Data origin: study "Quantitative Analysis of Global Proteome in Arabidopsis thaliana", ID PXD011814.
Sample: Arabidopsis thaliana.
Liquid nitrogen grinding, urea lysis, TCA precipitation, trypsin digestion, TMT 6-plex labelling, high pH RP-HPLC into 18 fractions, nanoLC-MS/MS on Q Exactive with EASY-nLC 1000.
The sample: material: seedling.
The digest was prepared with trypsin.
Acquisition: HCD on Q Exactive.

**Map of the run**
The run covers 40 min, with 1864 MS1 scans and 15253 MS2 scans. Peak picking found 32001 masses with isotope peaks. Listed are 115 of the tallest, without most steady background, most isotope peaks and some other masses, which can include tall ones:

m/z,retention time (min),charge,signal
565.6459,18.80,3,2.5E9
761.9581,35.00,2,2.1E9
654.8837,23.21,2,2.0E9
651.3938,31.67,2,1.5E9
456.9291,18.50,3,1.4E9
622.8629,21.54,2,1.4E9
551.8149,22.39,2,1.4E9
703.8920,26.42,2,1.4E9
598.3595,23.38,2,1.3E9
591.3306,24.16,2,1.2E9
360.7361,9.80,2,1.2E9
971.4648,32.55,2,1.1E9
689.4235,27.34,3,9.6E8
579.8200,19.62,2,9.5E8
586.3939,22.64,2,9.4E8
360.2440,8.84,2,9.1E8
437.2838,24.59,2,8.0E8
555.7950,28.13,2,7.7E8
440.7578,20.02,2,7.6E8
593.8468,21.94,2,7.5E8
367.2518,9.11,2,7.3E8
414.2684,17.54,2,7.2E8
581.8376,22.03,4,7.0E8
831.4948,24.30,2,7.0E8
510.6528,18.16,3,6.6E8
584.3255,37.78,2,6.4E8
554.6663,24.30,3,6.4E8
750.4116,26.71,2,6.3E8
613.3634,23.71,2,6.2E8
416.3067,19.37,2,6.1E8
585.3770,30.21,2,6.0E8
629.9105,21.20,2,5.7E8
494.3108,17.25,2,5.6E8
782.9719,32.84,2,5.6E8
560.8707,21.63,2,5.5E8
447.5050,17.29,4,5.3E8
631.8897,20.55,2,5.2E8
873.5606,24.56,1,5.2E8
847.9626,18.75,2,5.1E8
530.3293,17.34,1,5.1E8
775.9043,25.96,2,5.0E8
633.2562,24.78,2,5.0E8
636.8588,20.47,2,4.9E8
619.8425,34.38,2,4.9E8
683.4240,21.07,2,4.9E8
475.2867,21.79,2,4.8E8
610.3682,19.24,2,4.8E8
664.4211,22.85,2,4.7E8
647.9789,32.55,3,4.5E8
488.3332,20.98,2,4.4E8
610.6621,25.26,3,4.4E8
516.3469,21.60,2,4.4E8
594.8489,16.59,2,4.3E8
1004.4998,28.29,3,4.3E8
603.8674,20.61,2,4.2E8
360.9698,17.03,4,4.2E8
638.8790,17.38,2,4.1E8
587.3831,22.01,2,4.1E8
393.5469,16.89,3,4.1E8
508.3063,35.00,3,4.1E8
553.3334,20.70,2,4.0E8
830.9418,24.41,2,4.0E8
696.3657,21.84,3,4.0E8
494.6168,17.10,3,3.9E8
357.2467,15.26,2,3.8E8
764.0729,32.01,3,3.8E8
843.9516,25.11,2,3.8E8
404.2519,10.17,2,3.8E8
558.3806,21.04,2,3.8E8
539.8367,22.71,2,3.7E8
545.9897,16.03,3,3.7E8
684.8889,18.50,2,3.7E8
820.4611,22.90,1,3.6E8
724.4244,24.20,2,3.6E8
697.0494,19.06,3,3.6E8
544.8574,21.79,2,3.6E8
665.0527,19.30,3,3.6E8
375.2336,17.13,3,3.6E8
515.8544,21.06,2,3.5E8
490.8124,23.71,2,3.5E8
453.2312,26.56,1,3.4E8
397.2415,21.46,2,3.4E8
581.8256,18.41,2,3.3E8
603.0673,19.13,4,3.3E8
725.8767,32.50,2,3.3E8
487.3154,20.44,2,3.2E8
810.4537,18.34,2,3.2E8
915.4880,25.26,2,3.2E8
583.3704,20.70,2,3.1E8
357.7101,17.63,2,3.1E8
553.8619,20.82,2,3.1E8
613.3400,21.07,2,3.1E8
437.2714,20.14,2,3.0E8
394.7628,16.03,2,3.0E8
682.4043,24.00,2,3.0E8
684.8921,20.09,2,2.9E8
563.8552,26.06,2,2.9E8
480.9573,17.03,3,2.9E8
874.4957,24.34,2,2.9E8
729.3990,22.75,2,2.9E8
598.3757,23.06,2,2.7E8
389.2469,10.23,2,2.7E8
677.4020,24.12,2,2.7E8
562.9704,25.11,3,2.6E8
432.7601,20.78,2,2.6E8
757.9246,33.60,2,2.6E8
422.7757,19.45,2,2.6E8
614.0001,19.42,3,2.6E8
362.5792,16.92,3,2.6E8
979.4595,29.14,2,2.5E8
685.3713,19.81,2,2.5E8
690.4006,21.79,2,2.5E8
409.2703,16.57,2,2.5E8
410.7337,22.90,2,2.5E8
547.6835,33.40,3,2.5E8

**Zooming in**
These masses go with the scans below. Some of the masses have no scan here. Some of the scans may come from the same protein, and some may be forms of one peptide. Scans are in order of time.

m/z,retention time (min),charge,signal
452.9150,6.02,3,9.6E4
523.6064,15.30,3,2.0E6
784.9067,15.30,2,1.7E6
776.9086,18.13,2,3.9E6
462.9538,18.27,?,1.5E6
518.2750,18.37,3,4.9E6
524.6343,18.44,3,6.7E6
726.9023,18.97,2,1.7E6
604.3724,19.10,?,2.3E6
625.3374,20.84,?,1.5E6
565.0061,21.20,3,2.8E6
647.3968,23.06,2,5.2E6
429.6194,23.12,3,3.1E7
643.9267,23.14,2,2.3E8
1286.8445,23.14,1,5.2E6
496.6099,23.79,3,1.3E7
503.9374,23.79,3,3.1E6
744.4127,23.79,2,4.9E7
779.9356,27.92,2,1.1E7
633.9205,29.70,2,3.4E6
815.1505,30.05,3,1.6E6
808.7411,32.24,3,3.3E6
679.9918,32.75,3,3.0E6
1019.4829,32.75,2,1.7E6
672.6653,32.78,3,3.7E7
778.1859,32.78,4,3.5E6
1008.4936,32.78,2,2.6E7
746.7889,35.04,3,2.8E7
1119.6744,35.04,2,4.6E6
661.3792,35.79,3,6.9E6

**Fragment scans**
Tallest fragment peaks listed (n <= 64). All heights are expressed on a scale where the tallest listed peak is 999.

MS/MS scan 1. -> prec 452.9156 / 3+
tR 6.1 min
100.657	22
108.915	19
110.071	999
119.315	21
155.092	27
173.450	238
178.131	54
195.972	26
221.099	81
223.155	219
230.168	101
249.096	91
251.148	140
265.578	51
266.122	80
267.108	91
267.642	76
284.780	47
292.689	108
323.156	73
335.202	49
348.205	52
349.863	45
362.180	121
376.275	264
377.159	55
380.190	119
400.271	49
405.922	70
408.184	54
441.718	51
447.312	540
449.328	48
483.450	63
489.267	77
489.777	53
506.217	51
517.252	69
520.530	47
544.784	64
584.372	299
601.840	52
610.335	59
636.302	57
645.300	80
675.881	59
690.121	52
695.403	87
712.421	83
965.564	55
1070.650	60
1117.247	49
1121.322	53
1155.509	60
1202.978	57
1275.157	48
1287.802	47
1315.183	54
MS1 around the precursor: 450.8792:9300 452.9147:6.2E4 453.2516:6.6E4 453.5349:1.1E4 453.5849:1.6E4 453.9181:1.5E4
Best hit: HLEHQQHAK[TMT6plex]
Match confidence: 99%
Fragment ions: 110.071 = imm H; 447.312 = y2; 584.372 = y3; 376.275 = y1; 223.155 = a2; 251.148 = b2; 362.180 = b3-H2O; 380.190 = b3; 292.689 = y3++; 230.168 = cleaved tag; 249.096 = EH-H2O internal; 267.108 = EH internal; 695.403 = y4-NH3; 712.421 = y4; 645.300 = b5; 266.122 = HQ internal; 489.267 = y6++; 323.156 = b5++; 517.252 = b4; 544.784 = y7-H2O++; 610.335 = y8++; 348.205 = y4-NH3++

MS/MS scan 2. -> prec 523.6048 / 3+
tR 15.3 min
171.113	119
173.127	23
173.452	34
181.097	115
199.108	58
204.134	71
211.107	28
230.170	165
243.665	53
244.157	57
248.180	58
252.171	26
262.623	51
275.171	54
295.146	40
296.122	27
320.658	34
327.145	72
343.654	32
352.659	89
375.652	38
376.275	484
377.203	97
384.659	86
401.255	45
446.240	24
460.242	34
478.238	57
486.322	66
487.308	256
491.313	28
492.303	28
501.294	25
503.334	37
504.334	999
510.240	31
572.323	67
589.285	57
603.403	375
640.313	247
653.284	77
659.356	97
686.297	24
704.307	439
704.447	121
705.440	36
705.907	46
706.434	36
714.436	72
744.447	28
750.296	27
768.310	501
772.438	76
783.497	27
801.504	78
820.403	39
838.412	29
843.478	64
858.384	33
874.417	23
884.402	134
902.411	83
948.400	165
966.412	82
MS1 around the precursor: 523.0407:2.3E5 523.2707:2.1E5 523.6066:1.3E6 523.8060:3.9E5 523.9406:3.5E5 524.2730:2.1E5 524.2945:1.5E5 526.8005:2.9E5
Best hit: [TMT6plex]-M[Oxidation]M[Oxidation]EDPTVQK[TMT6plex]
Match confidence: 99%
Fragment ions: 504.334 = y2; 768.310 = b4; 376.275 = y1; 603.403 = y3; 487.308 = y2-NH3; 948.400 = b6-H2O; 230.170 = cleaved tag; 704.447 = y4; 171.113 = PT-CO internal; 181.097 = PT-H2O internal; 377.203 = b1; 902.411 = b6-CH4SO; 966.412 = b6; 801.504 = y5; 653.284 = b3; 486.322 = y2-H2O; 199.108 = PT internal; 589.285 = b3-CH4SO; 244.157 = y2-NH3++; 401.255 = y5++; 460.242 = b2-CH4SO; 750.296 = b4-H2O; 783.497 = y5-H2O

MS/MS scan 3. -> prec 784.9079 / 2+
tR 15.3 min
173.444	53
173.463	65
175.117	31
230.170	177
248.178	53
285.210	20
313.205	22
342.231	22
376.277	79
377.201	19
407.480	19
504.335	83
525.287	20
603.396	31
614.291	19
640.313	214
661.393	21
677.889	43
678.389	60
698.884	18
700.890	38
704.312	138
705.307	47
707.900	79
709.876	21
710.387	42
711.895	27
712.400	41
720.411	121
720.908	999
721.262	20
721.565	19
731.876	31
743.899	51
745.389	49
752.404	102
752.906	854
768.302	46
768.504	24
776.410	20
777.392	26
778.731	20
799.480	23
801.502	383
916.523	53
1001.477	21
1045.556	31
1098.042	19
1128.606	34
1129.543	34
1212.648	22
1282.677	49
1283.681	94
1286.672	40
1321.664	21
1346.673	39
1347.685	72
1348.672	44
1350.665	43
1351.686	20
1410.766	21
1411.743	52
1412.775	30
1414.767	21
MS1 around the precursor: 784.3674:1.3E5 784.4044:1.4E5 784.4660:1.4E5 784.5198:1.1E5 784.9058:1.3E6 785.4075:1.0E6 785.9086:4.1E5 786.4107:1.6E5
Same neutral mass as scan 2, at another charge and at about the same time. Shared peaks include scan 2's b1, b4, y1, y2, y3 and y5.
Best hit: [TMT6plex]-M[Oxidation]M[Oxidation]EDPTVQK[TMT6plex]
Match confidence: 90%
Fragment ions: 801.502 = y5; 230.170 = cleaved tag; 504.335 = y2; 376.277 = y1; 916.523 = y6; 768.302 = b4; 1128.606 = y8-CH4SO; 1045.556 = y7; 603.396 = y3; 1001.477 = b7-CH4SO; 377.201 = b1

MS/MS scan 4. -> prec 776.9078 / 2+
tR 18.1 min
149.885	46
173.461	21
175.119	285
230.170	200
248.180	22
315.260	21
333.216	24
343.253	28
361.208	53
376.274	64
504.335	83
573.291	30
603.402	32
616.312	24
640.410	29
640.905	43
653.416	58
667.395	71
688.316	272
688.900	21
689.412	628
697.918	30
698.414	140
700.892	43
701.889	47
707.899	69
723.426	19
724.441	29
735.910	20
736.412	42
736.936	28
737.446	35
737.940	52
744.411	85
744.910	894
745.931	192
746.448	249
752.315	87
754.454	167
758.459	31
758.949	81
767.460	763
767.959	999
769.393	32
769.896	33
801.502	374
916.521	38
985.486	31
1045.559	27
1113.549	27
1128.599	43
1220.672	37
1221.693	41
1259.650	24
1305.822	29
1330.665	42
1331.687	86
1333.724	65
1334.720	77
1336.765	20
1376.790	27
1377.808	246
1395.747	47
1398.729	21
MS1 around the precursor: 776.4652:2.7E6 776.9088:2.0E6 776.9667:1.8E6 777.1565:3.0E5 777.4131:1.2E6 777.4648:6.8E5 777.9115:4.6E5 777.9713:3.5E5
Relative to scan 2, this peptide measures about 15.99 Da lighter. Shared peaks include scan 2's y1, y2, y3 and y5. Moved by the same mass: that scan's b1 to 361.208, b4 to 752.315.
Best hit: [TMT6plex]-MM[Oxidation]EDPTVQK[TMT6plex]
Match confidence: 85%
Other contenders: [TMT6plex]-M[Oxidation]MEDPTVQK[TMT6plex] (prob. 5%)
Fragment ions under the best match: 744.910 = precursor-CH4SO++; 801.502 = y5; 688.316 = b4-CH4SO; 230.170 = cleaved tag; 752.315 = b4; 504.335 = y2; 376.274 = y1; 361.208 = b1; 1128.599 = y8-CH4SO; 916.521 = y6; 603.402 = y3; 985.486 = b7-CH4SO; 573.291 = b3-CH4SO; 1045.559 = y7; 333.216 = a1

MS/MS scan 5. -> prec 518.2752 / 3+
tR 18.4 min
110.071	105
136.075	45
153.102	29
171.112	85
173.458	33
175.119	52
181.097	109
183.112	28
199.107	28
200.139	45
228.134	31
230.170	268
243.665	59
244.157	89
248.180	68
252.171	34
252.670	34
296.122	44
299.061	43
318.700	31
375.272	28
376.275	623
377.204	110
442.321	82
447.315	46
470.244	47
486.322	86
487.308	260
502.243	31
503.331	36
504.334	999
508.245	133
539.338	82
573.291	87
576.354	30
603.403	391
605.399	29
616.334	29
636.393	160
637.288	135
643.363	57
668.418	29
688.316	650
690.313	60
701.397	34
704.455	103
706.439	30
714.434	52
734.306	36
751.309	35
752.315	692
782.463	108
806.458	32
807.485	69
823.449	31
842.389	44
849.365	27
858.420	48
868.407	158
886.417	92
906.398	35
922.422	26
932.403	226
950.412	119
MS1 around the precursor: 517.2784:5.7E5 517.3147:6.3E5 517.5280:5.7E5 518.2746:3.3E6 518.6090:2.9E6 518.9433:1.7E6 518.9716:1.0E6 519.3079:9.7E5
The same neutral mass as scan 4, in a different charge state and at about the same time. A modification may sit on another residue here, which would move the fragments between the two sites. Shared peaks include scan 4's b4, y1, y2 and y3.
Best hit: [TMT6plex]-M[Oxidation]MEDPTVQK[TMT6plex]
Match confidence: 95%
Fragment ions: 504.334 = y2; 752.315 = b4; 688.316 = b4-CH4SO; 376.275 = y1; 603.403 = y3; 230.170 = cleaved tag; 487.308 = y2-NH3; 932.403 = b6-H2O; 637.288 = b3; 508.245 = b2; 950.412 = b6; 377.204 = b1; 181.097 = PT-H2O internal; 704.455 = y4; 886.417 = b6-CH4SO; 244.157 = y2-NH3++; 573.291 = b3-CH4SO; 486.322 = y2-H2O; 171.112 = PT-CO internal; 200.139 = VQ-CO internal; 734.306 = b4-H2O; 252.670 = y2++; 228.134 = VQ internal; 199.107 = PT internal; 849.365 = b5; 922.422 = a6

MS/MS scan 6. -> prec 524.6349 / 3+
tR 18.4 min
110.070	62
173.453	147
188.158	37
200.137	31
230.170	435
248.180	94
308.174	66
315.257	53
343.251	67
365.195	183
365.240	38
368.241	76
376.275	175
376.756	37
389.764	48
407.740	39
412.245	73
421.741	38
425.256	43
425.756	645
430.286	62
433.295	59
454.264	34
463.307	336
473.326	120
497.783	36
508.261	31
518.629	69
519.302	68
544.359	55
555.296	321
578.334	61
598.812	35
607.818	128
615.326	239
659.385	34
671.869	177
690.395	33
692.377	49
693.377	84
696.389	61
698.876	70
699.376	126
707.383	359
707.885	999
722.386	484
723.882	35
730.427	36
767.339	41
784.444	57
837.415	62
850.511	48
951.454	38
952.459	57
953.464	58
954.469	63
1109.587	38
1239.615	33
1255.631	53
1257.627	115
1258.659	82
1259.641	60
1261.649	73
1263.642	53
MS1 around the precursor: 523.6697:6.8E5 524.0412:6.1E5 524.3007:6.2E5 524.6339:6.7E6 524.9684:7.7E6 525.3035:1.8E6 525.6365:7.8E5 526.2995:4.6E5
Best hit: [TMT6plex]-FTHNIADAPK[TMT6plex]
Match confidence: 80%
Fragment ions: 230.170 = cleaved tag; 365.195 = b4++; 376.275 = y1; 473.326 = y2; 518.629 = precursor-H2O+++; 308.174 = b3++; 110.070 = imm H; 544.359 = y3; 421.741 = b5++; 730.427 = y5; 598.812 = b9++; 659.385 = y4

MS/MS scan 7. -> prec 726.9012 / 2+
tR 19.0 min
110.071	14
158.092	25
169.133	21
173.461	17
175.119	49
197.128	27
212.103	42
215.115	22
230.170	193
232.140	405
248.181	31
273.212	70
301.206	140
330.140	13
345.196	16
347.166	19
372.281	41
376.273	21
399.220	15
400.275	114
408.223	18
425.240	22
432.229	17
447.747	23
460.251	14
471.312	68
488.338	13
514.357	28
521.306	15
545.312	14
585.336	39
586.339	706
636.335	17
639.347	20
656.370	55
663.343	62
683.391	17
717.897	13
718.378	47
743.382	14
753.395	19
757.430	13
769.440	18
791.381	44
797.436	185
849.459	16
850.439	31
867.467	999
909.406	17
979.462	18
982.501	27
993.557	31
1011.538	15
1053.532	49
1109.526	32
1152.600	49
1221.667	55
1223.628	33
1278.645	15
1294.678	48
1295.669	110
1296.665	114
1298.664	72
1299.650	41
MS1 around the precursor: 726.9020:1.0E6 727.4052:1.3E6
Best hit: [TMT6plex]-AVADPNPVIDGR
Match confidence: 99%
Fragment ions: 867.467 = y8; 586.339 = b4; 232.140 = y2; 230.170 = cleaved tag; 797.436 = b6; 301.206 = b1; 400.275 = b2; 273.212 = a1; 471.312 = b3; 1221.667 = b10; 656.370 = y6; 1053.532 = y10; 1152.600 = y11; 175.119 = y1; 212.103 = PN internal; 372.281 = a2; 993.557 = b8; 850.439 = y8-NH3; 982.501 = y9; 197.128 = PV internal; 158.092 = y1-NH3; 425.240 = PVID internal; 215.115 = y2-NH3; 169.133 = PV-CO internal; 639.347 = y6-NH3; 753.395 = y7-NH3; 347.166 = y3; 769.440 = a6; 408.223 = PNPV internal; 636.335 = PNPVID internal; 683.391 = b5; 849.459 = y8-H2O; 521.306 = PNPVI internal; 460.251 = y4; 330.140 = y3-NH3; 717.897 = precursor-H2O++

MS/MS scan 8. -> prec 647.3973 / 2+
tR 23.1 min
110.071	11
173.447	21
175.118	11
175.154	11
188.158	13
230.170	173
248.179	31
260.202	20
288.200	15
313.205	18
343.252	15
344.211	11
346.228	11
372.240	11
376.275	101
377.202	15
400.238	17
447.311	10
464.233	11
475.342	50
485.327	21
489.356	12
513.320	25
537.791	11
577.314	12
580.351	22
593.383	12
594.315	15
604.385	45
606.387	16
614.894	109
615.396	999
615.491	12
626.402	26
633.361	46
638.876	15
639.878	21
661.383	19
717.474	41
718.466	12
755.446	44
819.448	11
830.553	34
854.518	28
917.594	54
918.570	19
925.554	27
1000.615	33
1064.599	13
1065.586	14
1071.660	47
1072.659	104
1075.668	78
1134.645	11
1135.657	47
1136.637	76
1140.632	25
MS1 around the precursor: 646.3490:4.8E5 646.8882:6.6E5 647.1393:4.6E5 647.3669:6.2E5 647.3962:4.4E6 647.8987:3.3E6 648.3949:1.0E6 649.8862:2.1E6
Best hit: [TMT6plex]-M[Oxidation]SLLEVK[TMT6plex]
Match confidence: 60%
Other contenders: [TMT6plex]-M[Oxidation]SLIEVK[TMT6plex] (prob. 25%)
Fragment ions under the best match: 615.396 = precursor-CH4SO++; 230.170 = cleaved tag; 376.275 = y1; 917.594 = y6; 475.342 = y2; 604.385 = y3; 755.446 = b5-CH4SO; 717.474 = y4; 830.553 = y5; 854.518 = b6-CH4SO; 626.402 = b4-CH4SO; 513.320 = b3-CH4SO; 400.238 = b2-CH4SO; 377.202 = b1; 638.876 = precursor-NH3++; 577.314 = b3; 464.233 = b2; 819.448 = b5

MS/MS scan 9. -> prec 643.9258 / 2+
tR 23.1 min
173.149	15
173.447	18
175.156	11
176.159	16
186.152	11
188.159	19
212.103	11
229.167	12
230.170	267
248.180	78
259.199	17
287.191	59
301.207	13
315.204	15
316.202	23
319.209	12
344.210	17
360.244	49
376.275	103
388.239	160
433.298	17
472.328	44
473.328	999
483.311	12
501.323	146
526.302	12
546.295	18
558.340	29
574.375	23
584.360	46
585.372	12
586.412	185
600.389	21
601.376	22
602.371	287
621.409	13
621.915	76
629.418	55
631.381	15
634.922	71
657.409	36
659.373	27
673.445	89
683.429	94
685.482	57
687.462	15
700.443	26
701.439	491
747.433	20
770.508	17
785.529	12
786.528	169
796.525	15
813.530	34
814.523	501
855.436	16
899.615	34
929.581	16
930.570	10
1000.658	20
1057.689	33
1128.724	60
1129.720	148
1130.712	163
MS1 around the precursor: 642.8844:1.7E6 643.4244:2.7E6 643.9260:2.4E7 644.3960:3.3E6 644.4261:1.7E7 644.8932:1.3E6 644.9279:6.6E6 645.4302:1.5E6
Best hit: [TMT6plex]-GTITVIPK[TMT6plex]
Match confidence: 99%
Fragment ions: 473.328 = y2; 814.523 = b6; 701.439 = b5; 602.371 = b4; 230.170 = cleaved tag; 586.412 = y3; 786.528 = y5; 388.239 = b2; 501.323 = b3; 376.275 = y1; 683.429 = b5-H2O; 673.445 = a5; 634.922 = precursor-H2O++; 287.191 = b1; 685.482 = y4; 360.244 = a2; 584.360 = b4-H2O; 899.615 = y6; 574.375 = a4; 1000.658 = y7; 259.199 = a1; 483.311 = b3-H2O

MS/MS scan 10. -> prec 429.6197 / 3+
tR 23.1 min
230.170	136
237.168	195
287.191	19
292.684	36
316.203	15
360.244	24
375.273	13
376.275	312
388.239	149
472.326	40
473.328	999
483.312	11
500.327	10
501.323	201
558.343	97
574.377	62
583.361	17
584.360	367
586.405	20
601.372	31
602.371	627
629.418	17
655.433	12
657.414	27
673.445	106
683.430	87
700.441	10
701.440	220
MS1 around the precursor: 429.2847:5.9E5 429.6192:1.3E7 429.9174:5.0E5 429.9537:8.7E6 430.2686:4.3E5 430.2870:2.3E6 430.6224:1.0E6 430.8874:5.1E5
Same neutral mass as scan 9, in a different charge state and at about the same time. Recurring here: scan 9's b1, b2, b3, b4, b5, y1 and y2.
Best hit: [TMT6plex]-GTITVIPK[TMT6plex]
Match confidence: 99%
Fragment ions: 473.328 = y2; 602.371 = b4; 584.360 = b4-H2O; 376.275 = y1; 701.440 = b5; 501.323 = b3; 237.168 = y2++; 388.239 = b2; 230.170 = cleaved tag; 673.445 = a5; 683.430 = b5-H2O; 574.377 = a4; 360.244 = a2; 287.191 = b1; 483.312 = b3-H2O

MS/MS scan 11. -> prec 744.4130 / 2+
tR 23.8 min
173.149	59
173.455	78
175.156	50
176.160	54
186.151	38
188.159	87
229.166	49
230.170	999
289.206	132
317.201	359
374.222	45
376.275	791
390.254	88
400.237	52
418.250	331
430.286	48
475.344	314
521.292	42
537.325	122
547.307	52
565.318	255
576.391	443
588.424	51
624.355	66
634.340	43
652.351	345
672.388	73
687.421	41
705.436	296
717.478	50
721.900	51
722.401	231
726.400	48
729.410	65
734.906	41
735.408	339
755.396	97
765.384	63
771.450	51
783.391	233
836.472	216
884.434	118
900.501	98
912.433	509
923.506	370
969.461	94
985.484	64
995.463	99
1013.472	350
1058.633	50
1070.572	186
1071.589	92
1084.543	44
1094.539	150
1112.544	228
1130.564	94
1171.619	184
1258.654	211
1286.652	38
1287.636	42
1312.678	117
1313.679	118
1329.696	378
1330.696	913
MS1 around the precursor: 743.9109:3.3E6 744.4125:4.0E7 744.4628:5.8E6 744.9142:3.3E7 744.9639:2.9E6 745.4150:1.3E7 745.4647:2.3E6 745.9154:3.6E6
Best hit: [TMT6plex]-STFSMETVK[TMT6plex]
Match confidence: 99%
Fragment ions: 230.170 = cleaved tag; 376.275 = y1; 912.433 = b6; 576.391 = y3; 923.506 = y6; 317.201 = b1; 1013.472 = b7; 652.351 = b4; 735.408 = precursor-H2O++; 418.250 = b2; 475.344 = y2; 705.436 = y4; 565.318 = b3; 783.391 = b5; 1112.544 = b8; 836.472 = y5; 1070.572 = y7; 1171.619 = y8; 1094.539 = b8-H2O; 289.206 = a1; 537.325 = a3; 884.434 = a6; 995.463 = b7-H2O; 755.396 = a5; 390.254 = a2; 624.355 = a4; 985.484 = a7; 765.384 = b5-H2O; 400.237 = b2-H2O; 547.307 = b3-H2O; 634.340 = b4-H2O; 687.421 = y4-H2O
Looks chimeric with: [TMT6plex]-SLGGQVEIVK[TMT6plex] [z=2] - 430.286 = b2; 588.424 = y3; 672.388 = b5; 771.450 = b6; 900.501 = b7; 1058.633 = y8

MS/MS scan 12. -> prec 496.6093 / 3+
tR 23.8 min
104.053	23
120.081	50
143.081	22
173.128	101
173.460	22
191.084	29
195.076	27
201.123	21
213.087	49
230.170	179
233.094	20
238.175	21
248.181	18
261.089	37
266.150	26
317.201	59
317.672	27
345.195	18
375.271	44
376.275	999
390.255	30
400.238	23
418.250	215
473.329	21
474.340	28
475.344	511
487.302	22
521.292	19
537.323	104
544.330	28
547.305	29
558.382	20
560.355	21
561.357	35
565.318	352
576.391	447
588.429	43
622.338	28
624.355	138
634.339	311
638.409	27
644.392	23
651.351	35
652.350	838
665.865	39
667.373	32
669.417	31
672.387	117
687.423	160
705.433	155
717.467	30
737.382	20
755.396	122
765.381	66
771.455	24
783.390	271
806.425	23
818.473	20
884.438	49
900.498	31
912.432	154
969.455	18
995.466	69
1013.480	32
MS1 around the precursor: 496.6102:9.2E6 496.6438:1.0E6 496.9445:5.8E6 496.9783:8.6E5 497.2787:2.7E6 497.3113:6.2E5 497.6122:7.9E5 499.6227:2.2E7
Same neutral mass as scan 11, in a different charge state and at about the same time. Recurring here: scan 11's b4, b5, b6, b7, y1, y2, y3 and y4.
Best hit: [TMT6plex]-STFSMETVK[TMT6plex]
Match confidence: 99%
Fragment ions: 376.275 = y1; 652.350 = b4; 475.344 = y2; 576.391 = y3; 565.318 = b3; 634.339 = b4-H2O; 783.390 = b5; 418.250 = b2; 230.170 = cleaved tag; 687.423 = y4-H2O; 705.433 = y4; 912.432 = b6; 624.355 = a4; 755.396 = a5; 537.323 = a3; 173.128 = TV-CO internal; 995.466 = b7-H2O; 765.381 = b5-H2O; 317.201 = b1; 120.081 = imm F; 884.438 = a6; 261.089 = ME internal; 1013.480 = b7; 390.255 = a2; 547.305 = b3-H2O; 400.238 = b2-H2O; 104.053 = imm M; 201.123 = TV internal; 238.175 = y2++; 233.094 = ME-CO internal; 558.382 = y3-H2O
Looks chimeric with: [TMT6plex]-SLGGQVEIVK[TMT6plex] [z=3] - 544.330 = b4; 588.429 = y3; 672.387 = b5; 717.467 = y4; 771.455 = b6; 900.498 = b7

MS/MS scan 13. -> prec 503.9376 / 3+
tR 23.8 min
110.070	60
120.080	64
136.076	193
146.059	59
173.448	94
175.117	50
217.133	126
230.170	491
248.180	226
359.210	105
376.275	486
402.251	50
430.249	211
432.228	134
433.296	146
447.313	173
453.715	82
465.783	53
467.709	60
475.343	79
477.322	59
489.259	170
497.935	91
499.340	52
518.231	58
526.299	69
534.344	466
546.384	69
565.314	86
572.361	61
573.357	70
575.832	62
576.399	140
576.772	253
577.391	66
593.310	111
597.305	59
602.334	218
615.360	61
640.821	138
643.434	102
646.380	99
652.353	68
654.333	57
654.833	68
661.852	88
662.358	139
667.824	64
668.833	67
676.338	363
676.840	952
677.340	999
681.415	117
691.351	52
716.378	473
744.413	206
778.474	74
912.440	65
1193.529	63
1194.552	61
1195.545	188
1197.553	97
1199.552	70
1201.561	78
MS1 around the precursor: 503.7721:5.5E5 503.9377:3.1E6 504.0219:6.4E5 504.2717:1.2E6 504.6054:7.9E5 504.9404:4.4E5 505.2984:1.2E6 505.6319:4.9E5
Best hit: [TMT6plex]-STFSMETVK[TMT6plex] and a sodium ion in place of a proton (+21.982 Da), position not fixed by the fragments
Match confidence: 40%
Fragment ions: 230.170 = cleaved tag; 376.275 = y1; 576.399 = y3; 497.935 = precursor-H2O+++; 565.314 = b3; 475.343 = y2; 652.353 = b4; 120.080 = imm F; 597.305 = y8++

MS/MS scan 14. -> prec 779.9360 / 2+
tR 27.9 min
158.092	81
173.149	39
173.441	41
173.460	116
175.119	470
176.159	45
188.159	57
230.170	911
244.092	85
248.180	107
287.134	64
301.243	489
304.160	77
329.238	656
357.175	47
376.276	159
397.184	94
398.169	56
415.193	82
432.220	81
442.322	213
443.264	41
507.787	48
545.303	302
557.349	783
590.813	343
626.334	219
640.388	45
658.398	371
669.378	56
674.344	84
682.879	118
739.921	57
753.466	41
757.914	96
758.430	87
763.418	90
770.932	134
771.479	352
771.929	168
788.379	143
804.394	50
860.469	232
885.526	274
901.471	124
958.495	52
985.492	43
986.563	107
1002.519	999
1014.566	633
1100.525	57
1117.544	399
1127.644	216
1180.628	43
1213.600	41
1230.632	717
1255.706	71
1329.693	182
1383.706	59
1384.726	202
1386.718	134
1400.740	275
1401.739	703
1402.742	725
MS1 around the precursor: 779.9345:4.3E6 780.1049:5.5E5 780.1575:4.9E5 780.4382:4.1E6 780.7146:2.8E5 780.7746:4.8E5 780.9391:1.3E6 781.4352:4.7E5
Best hit: [TMT6plex]-VLDTINEIQER
Match confidence: 99%
Fragment ions: 1002.519 = y8; 230.170 = cleaved tag; 557.349 = b3; 1230.632 = y10; 329.238 = b1; 1014.566 = b7; 301.243 = a1; 175.119 = y1; 1117.544 = y9; 658.398 = b4; 771.479 = b5; 545.303 = y4; 885.526 = b6; 1127.644 = b8; 442.322 = b2; 770.932 = precursor-H2O++; 901.471 = y7; 986.563 = a7; 244.092 = NE internal; 674.344 = y5; 415.193 = y3-NH3; 158.092 = y1-NH3; 432.220 = y3; 304.160 = y2; 1255.706 = b9; 287.134 = y2-NH3; 1100.525 = y9-NH3; 357.175 = INE internal; 640.388 = b4-H2O; 985.492 = y8-NH3; 1213.600 = y10-NH3; 753.466 = b5-H2O

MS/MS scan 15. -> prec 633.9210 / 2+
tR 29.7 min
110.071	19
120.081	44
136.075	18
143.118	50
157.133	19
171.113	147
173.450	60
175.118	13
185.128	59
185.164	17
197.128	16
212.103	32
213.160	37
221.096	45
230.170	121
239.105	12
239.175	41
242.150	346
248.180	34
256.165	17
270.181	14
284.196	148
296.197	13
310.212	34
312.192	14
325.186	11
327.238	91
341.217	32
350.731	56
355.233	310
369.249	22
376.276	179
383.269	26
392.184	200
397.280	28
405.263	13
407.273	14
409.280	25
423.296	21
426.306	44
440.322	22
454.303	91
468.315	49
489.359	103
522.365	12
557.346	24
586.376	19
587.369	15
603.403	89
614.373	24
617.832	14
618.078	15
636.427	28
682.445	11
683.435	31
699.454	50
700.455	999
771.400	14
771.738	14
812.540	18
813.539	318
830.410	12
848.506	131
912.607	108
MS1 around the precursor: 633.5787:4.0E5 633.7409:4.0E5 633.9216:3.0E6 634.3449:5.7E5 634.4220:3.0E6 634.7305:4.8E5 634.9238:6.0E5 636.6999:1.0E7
Best hit: AVALVLPNLK[TMT6plex]
Match confidence: 99%
Fragment ions: 700.455 = y4; 242.150 = b3; 813.539 = y5; 355.233 = b4; 376.276 = y1; 284.196 = VAL internal; 171.113 = b2; 230.170 = cleaved tag; 912.607 = y6; 489.359 = y2; 327.238 = a4; 454.303 = b5; 603.403 = y3; 185.128 = AL internal; 143.118 = a2; 426.306 = a5; 213.160 = LV internal; 310.212 = VLP internal; 212.103 = PN internal; 683.435 = y4-NH3; 397.280 = ALVL internal; 423.296 = LVLP internal; 586.376 = y3-NH3; 157.133 = AL-CO internal; 185.164 = LV-CO internal; 407.273 = y5++; 682.445 = y4-H2O; 325.186 = LPN internal

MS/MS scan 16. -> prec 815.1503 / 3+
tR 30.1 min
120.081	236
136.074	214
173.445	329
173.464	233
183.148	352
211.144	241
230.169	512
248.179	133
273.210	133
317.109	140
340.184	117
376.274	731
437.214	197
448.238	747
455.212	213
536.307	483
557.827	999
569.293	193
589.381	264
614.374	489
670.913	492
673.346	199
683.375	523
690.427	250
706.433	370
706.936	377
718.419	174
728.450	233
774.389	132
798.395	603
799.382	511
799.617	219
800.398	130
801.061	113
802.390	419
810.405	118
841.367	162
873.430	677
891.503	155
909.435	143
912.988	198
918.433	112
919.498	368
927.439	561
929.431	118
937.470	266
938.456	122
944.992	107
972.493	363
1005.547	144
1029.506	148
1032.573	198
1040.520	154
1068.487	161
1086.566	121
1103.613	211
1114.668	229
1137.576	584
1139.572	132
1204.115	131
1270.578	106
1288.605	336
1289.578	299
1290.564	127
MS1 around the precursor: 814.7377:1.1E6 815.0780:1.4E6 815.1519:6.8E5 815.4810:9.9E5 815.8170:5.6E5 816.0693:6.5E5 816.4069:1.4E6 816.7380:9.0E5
Best hit: [TMT6plex]-K[TMT6plex]DSPLDIIAINDTGGVK[TMT6plex]
Match confidence: 99%
Fragment ions: 557.827 = b6++; 376.274 = y1; 230.169 = cleaved tag; 670.913 = b8++; 614.374 = b7++; 706.936 = b9++ 13C; 706.433 = b9++; 919.498 = y7; 589.381 = y4; 690.427 = y5; 1114.668 = b6; 1103.613 = y9; 1032.573 = y8

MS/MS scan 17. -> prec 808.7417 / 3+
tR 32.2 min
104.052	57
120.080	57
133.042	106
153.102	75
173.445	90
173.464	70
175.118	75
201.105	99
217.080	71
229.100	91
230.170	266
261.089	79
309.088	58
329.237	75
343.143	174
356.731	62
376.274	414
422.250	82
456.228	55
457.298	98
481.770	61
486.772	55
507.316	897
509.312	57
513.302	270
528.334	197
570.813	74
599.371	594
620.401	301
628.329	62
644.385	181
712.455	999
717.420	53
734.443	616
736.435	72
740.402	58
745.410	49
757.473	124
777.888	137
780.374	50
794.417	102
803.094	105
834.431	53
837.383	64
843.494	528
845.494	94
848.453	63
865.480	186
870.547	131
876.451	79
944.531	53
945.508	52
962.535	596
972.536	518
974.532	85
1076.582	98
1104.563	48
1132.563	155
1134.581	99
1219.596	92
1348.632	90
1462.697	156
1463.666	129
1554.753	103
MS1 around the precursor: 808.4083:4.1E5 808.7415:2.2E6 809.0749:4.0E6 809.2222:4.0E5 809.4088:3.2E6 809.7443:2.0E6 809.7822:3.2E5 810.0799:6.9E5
Best hit: [TMT6plex]-VQAALMEC[Carbamidomethyl]SENPMNIMK[TMT6plex]
Match confidence: 99%
Fragment ions: 712.455 = b5; 507.316 = y2; 734.443 = y4; 962.535 = y6; 599.371 = b4; 843.494 = b6; 972.536 = b7; 376.274 = y1; 620.401 = y3; 230.170 = cleaved tag; 528.334 = b3; 865.480 = y5; 343.143 = NPM internal; 1462.697 = b11; 1132.563 = b8; 133.042 = imm C(cam); 201.105 = PM-CO internal; 1076.582 = y7; 457.298 = b2; 1219.596 = b9; 229.100 = PM internal; 1348.632 = b10; 261.089 = ME internal; 329.237 = b1; 217.080 = SE internal; 848.453 = y5-NH3; 481.770 = y6++; 104.052 = imm M; 456.228 = PMNI internal; 717.420 = y4-NH3; 945.508 = y6-NH3

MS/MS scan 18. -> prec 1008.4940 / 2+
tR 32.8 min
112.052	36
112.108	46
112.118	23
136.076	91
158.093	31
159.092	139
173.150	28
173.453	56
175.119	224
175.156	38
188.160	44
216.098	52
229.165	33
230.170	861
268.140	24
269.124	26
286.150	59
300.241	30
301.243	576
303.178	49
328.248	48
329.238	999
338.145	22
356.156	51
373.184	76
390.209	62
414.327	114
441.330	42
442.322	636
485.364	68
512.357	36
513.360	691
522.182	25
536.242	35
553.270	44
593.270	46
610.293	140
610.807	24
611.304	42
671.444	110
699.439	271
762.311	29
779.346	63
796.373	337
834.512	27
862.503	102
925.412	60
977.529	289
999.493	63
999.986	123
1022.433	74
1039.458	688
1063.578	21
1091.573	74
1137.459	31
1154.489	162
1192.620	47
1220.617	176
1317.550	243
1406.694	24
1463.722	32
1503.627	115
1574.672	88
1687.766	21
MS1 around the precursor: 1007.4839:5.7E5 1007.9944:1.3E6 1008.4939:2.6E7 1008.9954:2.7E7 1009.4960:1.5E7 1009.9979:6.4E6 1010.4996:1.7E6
Best hit: [TMT6plex]-VIAWYDNEWGYSQR
Match confidence: 99%
Fragment ions: 329.238 = b1; 230.170 = cleaved tag; 513.360 = b3; 1039.458 = y8; 442.322 = b2; 301.243 = a1; 796.373 = y6; 977.529 = b6; 699.439 = b4; 1317.550 = y10; 175.119 = y1; 1220.617 = b8; 1154.489 = y9; 610.293 = y5; 159.092 = imm W; 999.986 = precursor-NH3++; 1503.627 = y11; 414.327 = a2; 671.444 = a4; 862.503 = b5; 136.076 = imm Y; 1574.672 = y12; 373.184 = y3-NH3; 1022.433 = y8-NH3; 1091.573 = b7; 485.364 = a3; 999.493 = precursor-H2O++; 779.346 = y6-NH3; 390.209 = y3; 925.412 = y7; 286.150 = y2-NH3; 216.098 = SQ internal; 303.178 = y2; 1192.620 = a8; 593.270 = y5-NH3; 553.270 = y4; 536.242 = y4-NH3; 1463.722 = b10; 158.093 = y1-NH3; 1137.459 = y9-NH3; 834.512 = a5; 522.182 = YDNE internal; 1406.694 = b9; 1063.578 = a7

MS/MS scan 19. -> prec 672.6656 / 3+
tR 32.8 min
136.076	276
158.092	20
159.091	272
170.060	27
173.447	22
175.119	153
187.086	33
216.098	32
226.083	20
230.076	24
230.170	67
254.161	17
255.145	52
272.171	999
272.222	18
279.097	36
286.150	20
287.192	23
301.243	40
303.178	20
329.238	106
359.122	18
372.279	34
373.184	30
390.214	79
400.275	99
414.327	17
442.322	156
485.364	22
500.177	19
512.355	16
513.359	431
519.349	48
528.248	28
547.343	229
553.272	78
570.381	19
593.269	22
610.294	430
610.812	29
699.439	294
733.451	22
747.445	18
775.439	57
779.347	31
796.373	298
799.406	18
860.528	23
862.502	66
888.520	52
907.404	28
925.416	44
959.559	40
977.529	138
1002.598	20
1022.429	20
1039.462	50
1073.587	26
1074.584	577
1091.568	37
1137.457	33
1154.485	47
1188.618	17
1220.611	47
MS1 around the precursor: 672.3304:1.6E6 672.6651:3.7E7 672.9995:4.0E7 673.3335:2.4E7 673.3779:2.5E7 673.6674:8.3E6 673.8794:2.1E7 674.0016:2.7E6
The same neutral mass as scan 18, in a different charge state and at about the same time. Shared peaks include that scan's y1, y2, y4, y5, y6, y7, y8 and y9.
Best hit: [TMT6plex]-VIAWYDNEWGYSQR
Match confidence: 99%
Fragment ions: 513.359 = b3; 610.294 = y5; 796.373 = y6; 699.439 = b4; 136.076 = imm Y; 159.091 = imm W; 442.322 = b2; 175.119 = y1; 977.529 = b6; 329.238 = b1; 553.272 = y4; 230.170 = cleaved tag; 862.502 = b5; 1039.462 = y8; 1154.485 = y9; 1220.611 = b8; 925.416 = y7; 301.243 = a1; 1091.568 = b7; 279.097 = YD internal; 1137.457 = y9-NH3; 216.098 = SQ internal; 779.347 = y6-NH3; 373.184 = y3-NH3; 907.404 = y7-H2O; 230.076 = DN internal; 593.269 = y5-NH3; 485.364 = a3; 286.150 = y2-NH3; 303.178 = y2; 158.092 = y1-NH3; 1022.429 = y8-NH3; 359.122 = DNE internal; 414.327 = a2

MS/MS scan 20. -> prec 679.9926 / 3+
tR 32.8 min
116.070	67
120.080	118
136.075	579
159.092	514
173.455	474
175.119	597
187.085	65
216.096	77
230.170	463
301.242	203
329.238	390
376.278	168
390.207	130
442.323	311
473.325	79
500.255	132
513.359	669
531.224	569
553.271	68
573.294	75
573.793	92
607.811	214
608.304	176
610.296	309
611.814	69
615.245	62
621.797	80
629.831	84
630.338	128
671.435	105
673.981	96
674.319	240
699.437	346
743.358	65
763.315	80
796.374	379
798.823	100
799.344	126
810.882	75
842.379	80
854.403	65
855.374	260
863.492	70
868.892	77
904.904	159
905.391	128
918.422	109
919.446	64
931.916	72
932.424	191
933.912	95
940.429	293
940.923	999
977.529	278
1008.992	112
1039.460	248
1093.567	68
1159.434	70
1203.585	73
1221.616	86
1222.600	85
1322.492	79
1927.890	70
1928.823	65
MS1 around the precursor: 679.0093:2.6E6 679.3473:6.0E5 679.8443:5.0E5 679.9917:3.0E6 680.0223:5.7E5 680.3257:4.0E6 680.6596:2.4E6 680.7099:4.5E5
Relative to scan 19, the neutral mass is about 21.98 Da heavier. Shared peaks include scan 19's b2, b3, b4, y1, y4, y5, y6 and y8.
Best hit: [TMT6plex]-VIAWYDNEWGYSQR plus a sodium ion in place of a proton (+21.982 Da), site not determined
Match confidence: 90%
Fragment ions: 513.359 = b3; 175.119 = y1; 136.075 = imm Y; 159.092 = imm W; 230.170 = cleaved tag; 329.238 = b1; 796.374 = y6; 699.437 = b4; 442.323 = b2; 610.296 = y5; 855.374 = y13++; 1039.460 = y8; 674.319 = precursor-NH3+++; 301.242 = a1; 390.207 = y3; 798.823 = y12++; 673.981 = precursor-H2O+++; 763.315 = y11++; 1322.492 = y10-NH3; 216.096 = SQ internal; 1159.434 = y9-NH3; 553.271 = y4

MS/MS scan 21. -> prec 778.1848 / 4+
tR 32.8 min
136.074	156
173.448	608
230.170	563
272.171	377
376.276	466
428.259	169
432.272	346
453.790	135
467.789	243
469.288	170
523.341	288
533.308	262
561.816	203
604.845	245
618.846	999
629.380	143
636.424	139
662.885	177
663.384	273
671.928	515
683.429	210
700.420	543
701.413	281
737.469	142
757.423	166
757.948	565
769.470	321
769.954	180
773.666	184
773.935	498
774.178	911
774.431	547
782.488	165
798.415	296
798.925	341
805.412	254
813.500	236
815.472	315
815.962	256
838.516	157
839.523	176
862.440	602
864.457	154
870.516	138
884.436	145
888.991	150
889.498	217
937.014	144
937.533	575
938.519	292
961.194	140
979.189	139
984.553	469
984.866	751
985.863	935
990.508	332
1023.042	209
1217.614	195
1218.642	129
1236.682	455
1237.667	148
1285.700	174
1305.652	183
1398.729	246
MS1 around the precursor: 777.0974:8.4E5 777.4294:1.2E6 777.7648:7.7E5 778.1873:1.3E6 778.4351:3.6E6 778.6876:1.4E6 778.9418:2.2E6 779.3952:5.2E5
Best hit: [TMT6plex]-K[TMT6plex]FEAMGNPFDGDK[TMT6plex]FTTLFK[TMT6plex]
Match confidence: 99%
Fragment ions: 618.846 = b7++; 937.533 = y12++; 757.948 = y9++; 230.170 = cleaved tag; 671.928 = y7++; 773.935 = precursor-NH3++++; 376.276 = y1; 1236.682 = b7; 432.272 = b3++; 815.472 = y10++; 798.415 = b10++; 523.341 = y2; 533.308 = b5++; 467.789 = b4++; 889.498 = y11++ 13C; 1023.042 = y14++; 561.816 = b6++; 773.666 = precursor-H2O++++; 1285.700 = b17-NH3++; 838.516 = y5; 888.991 = y11++; 1237.667 = b16++; 884.436 = b12++; 737.469 = y4; 636.424 = y3; 1218.642 = b7-H2O

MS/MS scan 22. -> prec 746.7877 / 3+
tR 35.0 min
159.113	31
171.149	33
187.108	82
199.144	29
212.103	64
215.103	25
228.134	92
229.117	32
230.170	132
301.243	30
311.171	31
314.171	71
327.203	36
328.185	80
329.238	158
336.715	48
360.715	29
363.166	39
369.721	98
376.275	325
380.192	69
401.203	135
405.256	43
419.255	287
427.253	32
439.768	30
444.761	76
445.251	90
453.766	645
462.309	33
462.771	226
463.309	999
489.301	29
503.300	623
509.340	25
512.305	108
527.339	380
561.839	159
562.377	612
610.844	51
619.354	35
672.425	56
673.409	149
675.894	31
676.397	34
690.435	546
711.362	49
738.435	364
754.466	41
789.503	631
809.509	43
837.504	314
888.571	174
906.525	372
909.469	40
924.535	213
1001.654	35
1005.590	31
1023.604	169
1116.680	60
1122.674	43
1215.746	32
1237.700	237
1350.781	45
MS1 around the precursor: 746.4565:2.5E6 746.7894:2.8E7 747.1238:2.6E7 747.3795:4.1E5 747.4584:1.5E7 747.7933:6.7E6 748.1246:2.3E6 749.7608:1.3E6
Best hit: [TMT6plex]-VPTPNVSVVDLVVQVSK[TMT6plex]
Match confidence: 99%
Fragment ions: 463.309 = y2; 789.503 = y5; 562.377 = y3; 690.435 = y4; 527.339 = b3; 906.525 = b7-H2O; 738.435 = b5; 376.275 = y1; 837.504 = b6; 1237.700 = b10; 924.535 = b7; 888.571 = y6; 1023.604 = b8; 329.238 = b1; 673.409 = y4-NH3; 401.203 = SVVD internal; 230.170 = cleaved tag; 228.134 = VQ internal; 187.108 = VS internal; 328.185 = VDL internal; 314.171 = VVD internal; 212.103 = PN internal; 1116.680 = y8; 672.425 = y4-H2O; 336.715 = y4-H2O++; 1350.781 = b11; 809.509 = a6; 1122.674 = b9; 327.203 = VVQ internal; 1001.654 = y7; 171.149 = VV-CO internal; 229.117 = DL internal; 427.253 = VVDL internal; 1215.746 = y9; 159.113 = VS-CO internal; 1005.590 = b8-H2O; 311.171 = PNV internal; 301.243 = a1; 199.144 = VV internal; 215.103 = VD internal

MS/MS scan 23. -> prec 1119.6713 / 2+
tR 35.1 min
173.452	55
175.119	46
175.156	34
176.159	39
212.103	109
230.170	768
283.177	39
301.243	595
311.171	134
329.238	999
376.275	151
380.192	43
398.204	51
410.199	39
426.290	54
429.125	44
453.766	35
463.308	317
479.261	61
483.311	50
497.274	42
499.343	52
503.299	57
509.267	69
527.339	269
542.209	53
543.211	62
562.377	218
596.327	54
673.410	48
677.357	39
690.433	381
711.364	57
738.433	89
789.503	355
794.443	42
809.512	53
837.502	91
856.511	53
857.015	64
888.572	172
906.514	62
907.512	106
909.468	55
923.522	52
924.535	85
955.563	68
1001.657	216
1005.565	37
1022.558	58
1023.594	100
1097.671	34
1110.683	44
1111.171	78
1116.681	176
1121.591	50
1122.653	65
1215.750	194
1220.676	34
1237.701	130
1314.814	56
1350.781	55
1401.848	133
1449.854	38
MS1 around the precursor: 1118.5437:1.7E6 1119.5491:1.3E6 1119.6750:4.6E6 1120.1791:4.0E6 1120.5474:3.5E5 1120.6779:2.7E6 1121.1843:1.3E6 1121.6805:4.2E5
Same neutral mass as scan 22, in a different charge state and at about the same time. The peaks in common include that scan's y2, y3, y4, y5, y6, y7, y8 and y9.
Best hit: [TMT6plex]-VPTPNVSVVDLVVQVSK[TMT6plex]
Match confidence: 99%
Fragment ions: 329.238 = b1; 230.170 = cleaved tag; 301.243 = a1; 690.433 = y4; 789.503 = y5; 463.308 = y2; 527.339 = b3; 562.377 = y3; 1001.657 = y7; 1215.750 = y9; 1116.681 = y8; 888.572 = y6; 376.275 = y1; 311.171 = PNV internal; 1401.848 = y11; 1237.701 = b10; 212.103 = PN internal; 907.512 = b7-NH3; 1023.594 = b8; 837.502 = b6; 738.433 = b5; 924.535 = b7; 1111.171 = precursor-NH3++; 955.563 = y16++; 857.015 = y14++ 13C; 1314.814 = y10; 1350.781 = b11; 426.290 = b2; 856.511 = y14++; 809.512 = a6; 499.343 = a3; 398.204 = PNVS internal; 673.410 = y4-NH3; 497.274 = PNVSV internal; 1449.854 = b12; 1220.676 = b10-NH3

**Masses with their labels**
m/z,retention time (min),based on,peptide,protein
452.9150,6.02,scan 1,HLEHQQHAK[TMT6plex],AT4g30010/F6G3_40 (Q9SZV4)
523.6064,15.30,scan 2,[TMT6plex]-M[Oxidation]M[Oxidation]EDPTVQK[TMT6plex],TIC40
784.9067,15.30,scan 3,[TMT6plex]-M[Oxidation]M[Oxidation]EDPTVQK[TMT6plex],TIC40
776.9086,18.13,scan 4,[TMT6plex]-MM[Oxidation]EDPTVQK[TMT6plex] (site uncertain),TIC40
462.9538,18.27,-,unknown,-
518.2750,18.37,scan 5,[TMT6plex]-M[Oxidation]MEDPTVQK[TMT6plex],TIC40
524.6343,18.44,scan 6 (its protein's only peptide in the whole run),[TMT6plex]-FTHNIADAPK[TMT6plex] (uncertain),"BXL2, if the peptide is right (rests on one peptide)"
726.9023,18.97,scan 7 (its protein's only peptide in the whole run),[TMT6plex]-AVADPNPVIDGR,F3F9.20 (Q9M9E6) (rests on one peptide)
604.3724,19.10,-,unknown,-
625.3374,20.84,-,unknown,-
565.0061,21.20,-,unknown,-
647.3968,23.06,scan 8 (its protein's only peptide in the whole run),[TMT6plex]-M[Oxidation]SLLEVK[TMT6plex] (I or L uncertain),SCYL2A (or a close relative) (rests on one peptide)
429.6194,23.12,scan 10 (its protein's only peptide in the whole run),[TMT6plex]-GTITVIPK[TMT6plex],MLP423 (rests on one peptide)
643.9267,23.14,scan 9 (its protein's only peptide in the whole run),[TMT6plex]-GTITVIPK[TMT6plex],MLP423 (rests on one peptide)
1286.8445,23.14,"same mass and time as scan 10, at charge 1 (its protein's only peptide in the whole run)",[TMT6plex]-GTITVIPK[TMT6plex],MLP423 (rests on one peptide)
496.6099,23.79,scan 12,[TMT6plex]-STFSMETVK[TMT6plex],AT4g30010/F6G3_40 (Q9SZV4)
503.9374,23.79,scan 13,"[TMT6plex]-STFSMETVK[TMT6plex] plus a sodium ion in place of a proton (+21.982 Da), site not determined (only a guess)","AT4g30010/F6G3_40 (Q9SZV4), if the peptide is right"
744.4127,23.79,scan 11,[TMT6plex]-STFSMETVK[TMT6plex],AT4g30010/F6G3_40 (Q9SZV4)
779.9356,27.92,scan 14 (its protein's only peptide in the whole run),[TMT6plex]-VLDTINEIQER,SYP121 (rests on one peptide)
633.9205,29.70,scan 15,AVALVLPNLK[TMT6plex],GAPA1 (or a close relative)
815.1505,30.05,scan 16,[TMT6plex]-K[TMT6plex]DSPLDIIAINDTGGVK[TMT6plex],GAPA1
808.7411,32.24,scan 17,[TMT6plex]-VQAALMEC[Carbamidomethyl]SENPMNIMK[TMT6plex],TIC40
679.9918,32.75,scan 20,"[TMT6plex]-VIAWYDNEWGYSQR plus a sodium ion in place of a proton (+21.982 Da), site not determined",GAPA1 (or a close relative)
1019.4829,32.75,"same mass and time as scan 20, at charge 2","[TMT6plex]-VIAWYDNEWGYSQR and a sodium ion in place of a proton (+21.982 Da), position not fixed by the fragments",GAPA1 (or a close relative)
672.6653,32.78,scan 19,[TMT6plex]-VIAWYDNEWGYSQR,GAPA1 (or a close relative)
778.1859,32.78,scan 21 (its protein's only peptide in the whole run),[TMT6plex]-K[TMT6plex]FEAMGNPFDGDK[TMT6plex]FTTLFK[TMT6plex],At3g28290 (rests on one peptide)
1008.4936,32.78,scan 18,[TMT6plex]-VIAWYDNEWGYSQR,GAPA1 (or a close relative)
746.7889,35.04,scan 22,[TMT6plex]-VPTPNVSVVDLVVQVSK[TMT6plex],GAPA1 (or a close relative)
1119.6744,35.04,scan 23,[TMT6plex]-VPTPNVSVVDLVVQVSK[TMT6plex],GAPA1 (or a close relative)
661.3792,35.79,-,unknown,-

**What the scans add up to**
- Scans 1, 11 and 12: 2 peptides of AT4g30010/F6G3_40 (At4g30010, Q9SZV4). These scans cover residues 24-32 and 77-85 of its 90 residues. Scan 13 may belong here too.
- Scans 2, 3, 4, 5 and 17: 2 peptides of Protein TIC 40, chloroplastic (TIC40, Q9FMD5). These scans cover residues 307-315 and 408-424 of its 447 residues.
- Scans 15, 16, 18, 19, 20, 22 and 23: 4 peptides of Glyceraldehyde-3-phosphate dehydrogenase GAPA1, chloroplastic (GAPA1, P25856). These scans cover residues 84-100, 276-285, 295-311 and 370-383 of its 396 residues. 3 of the peptides could also come from a close relative.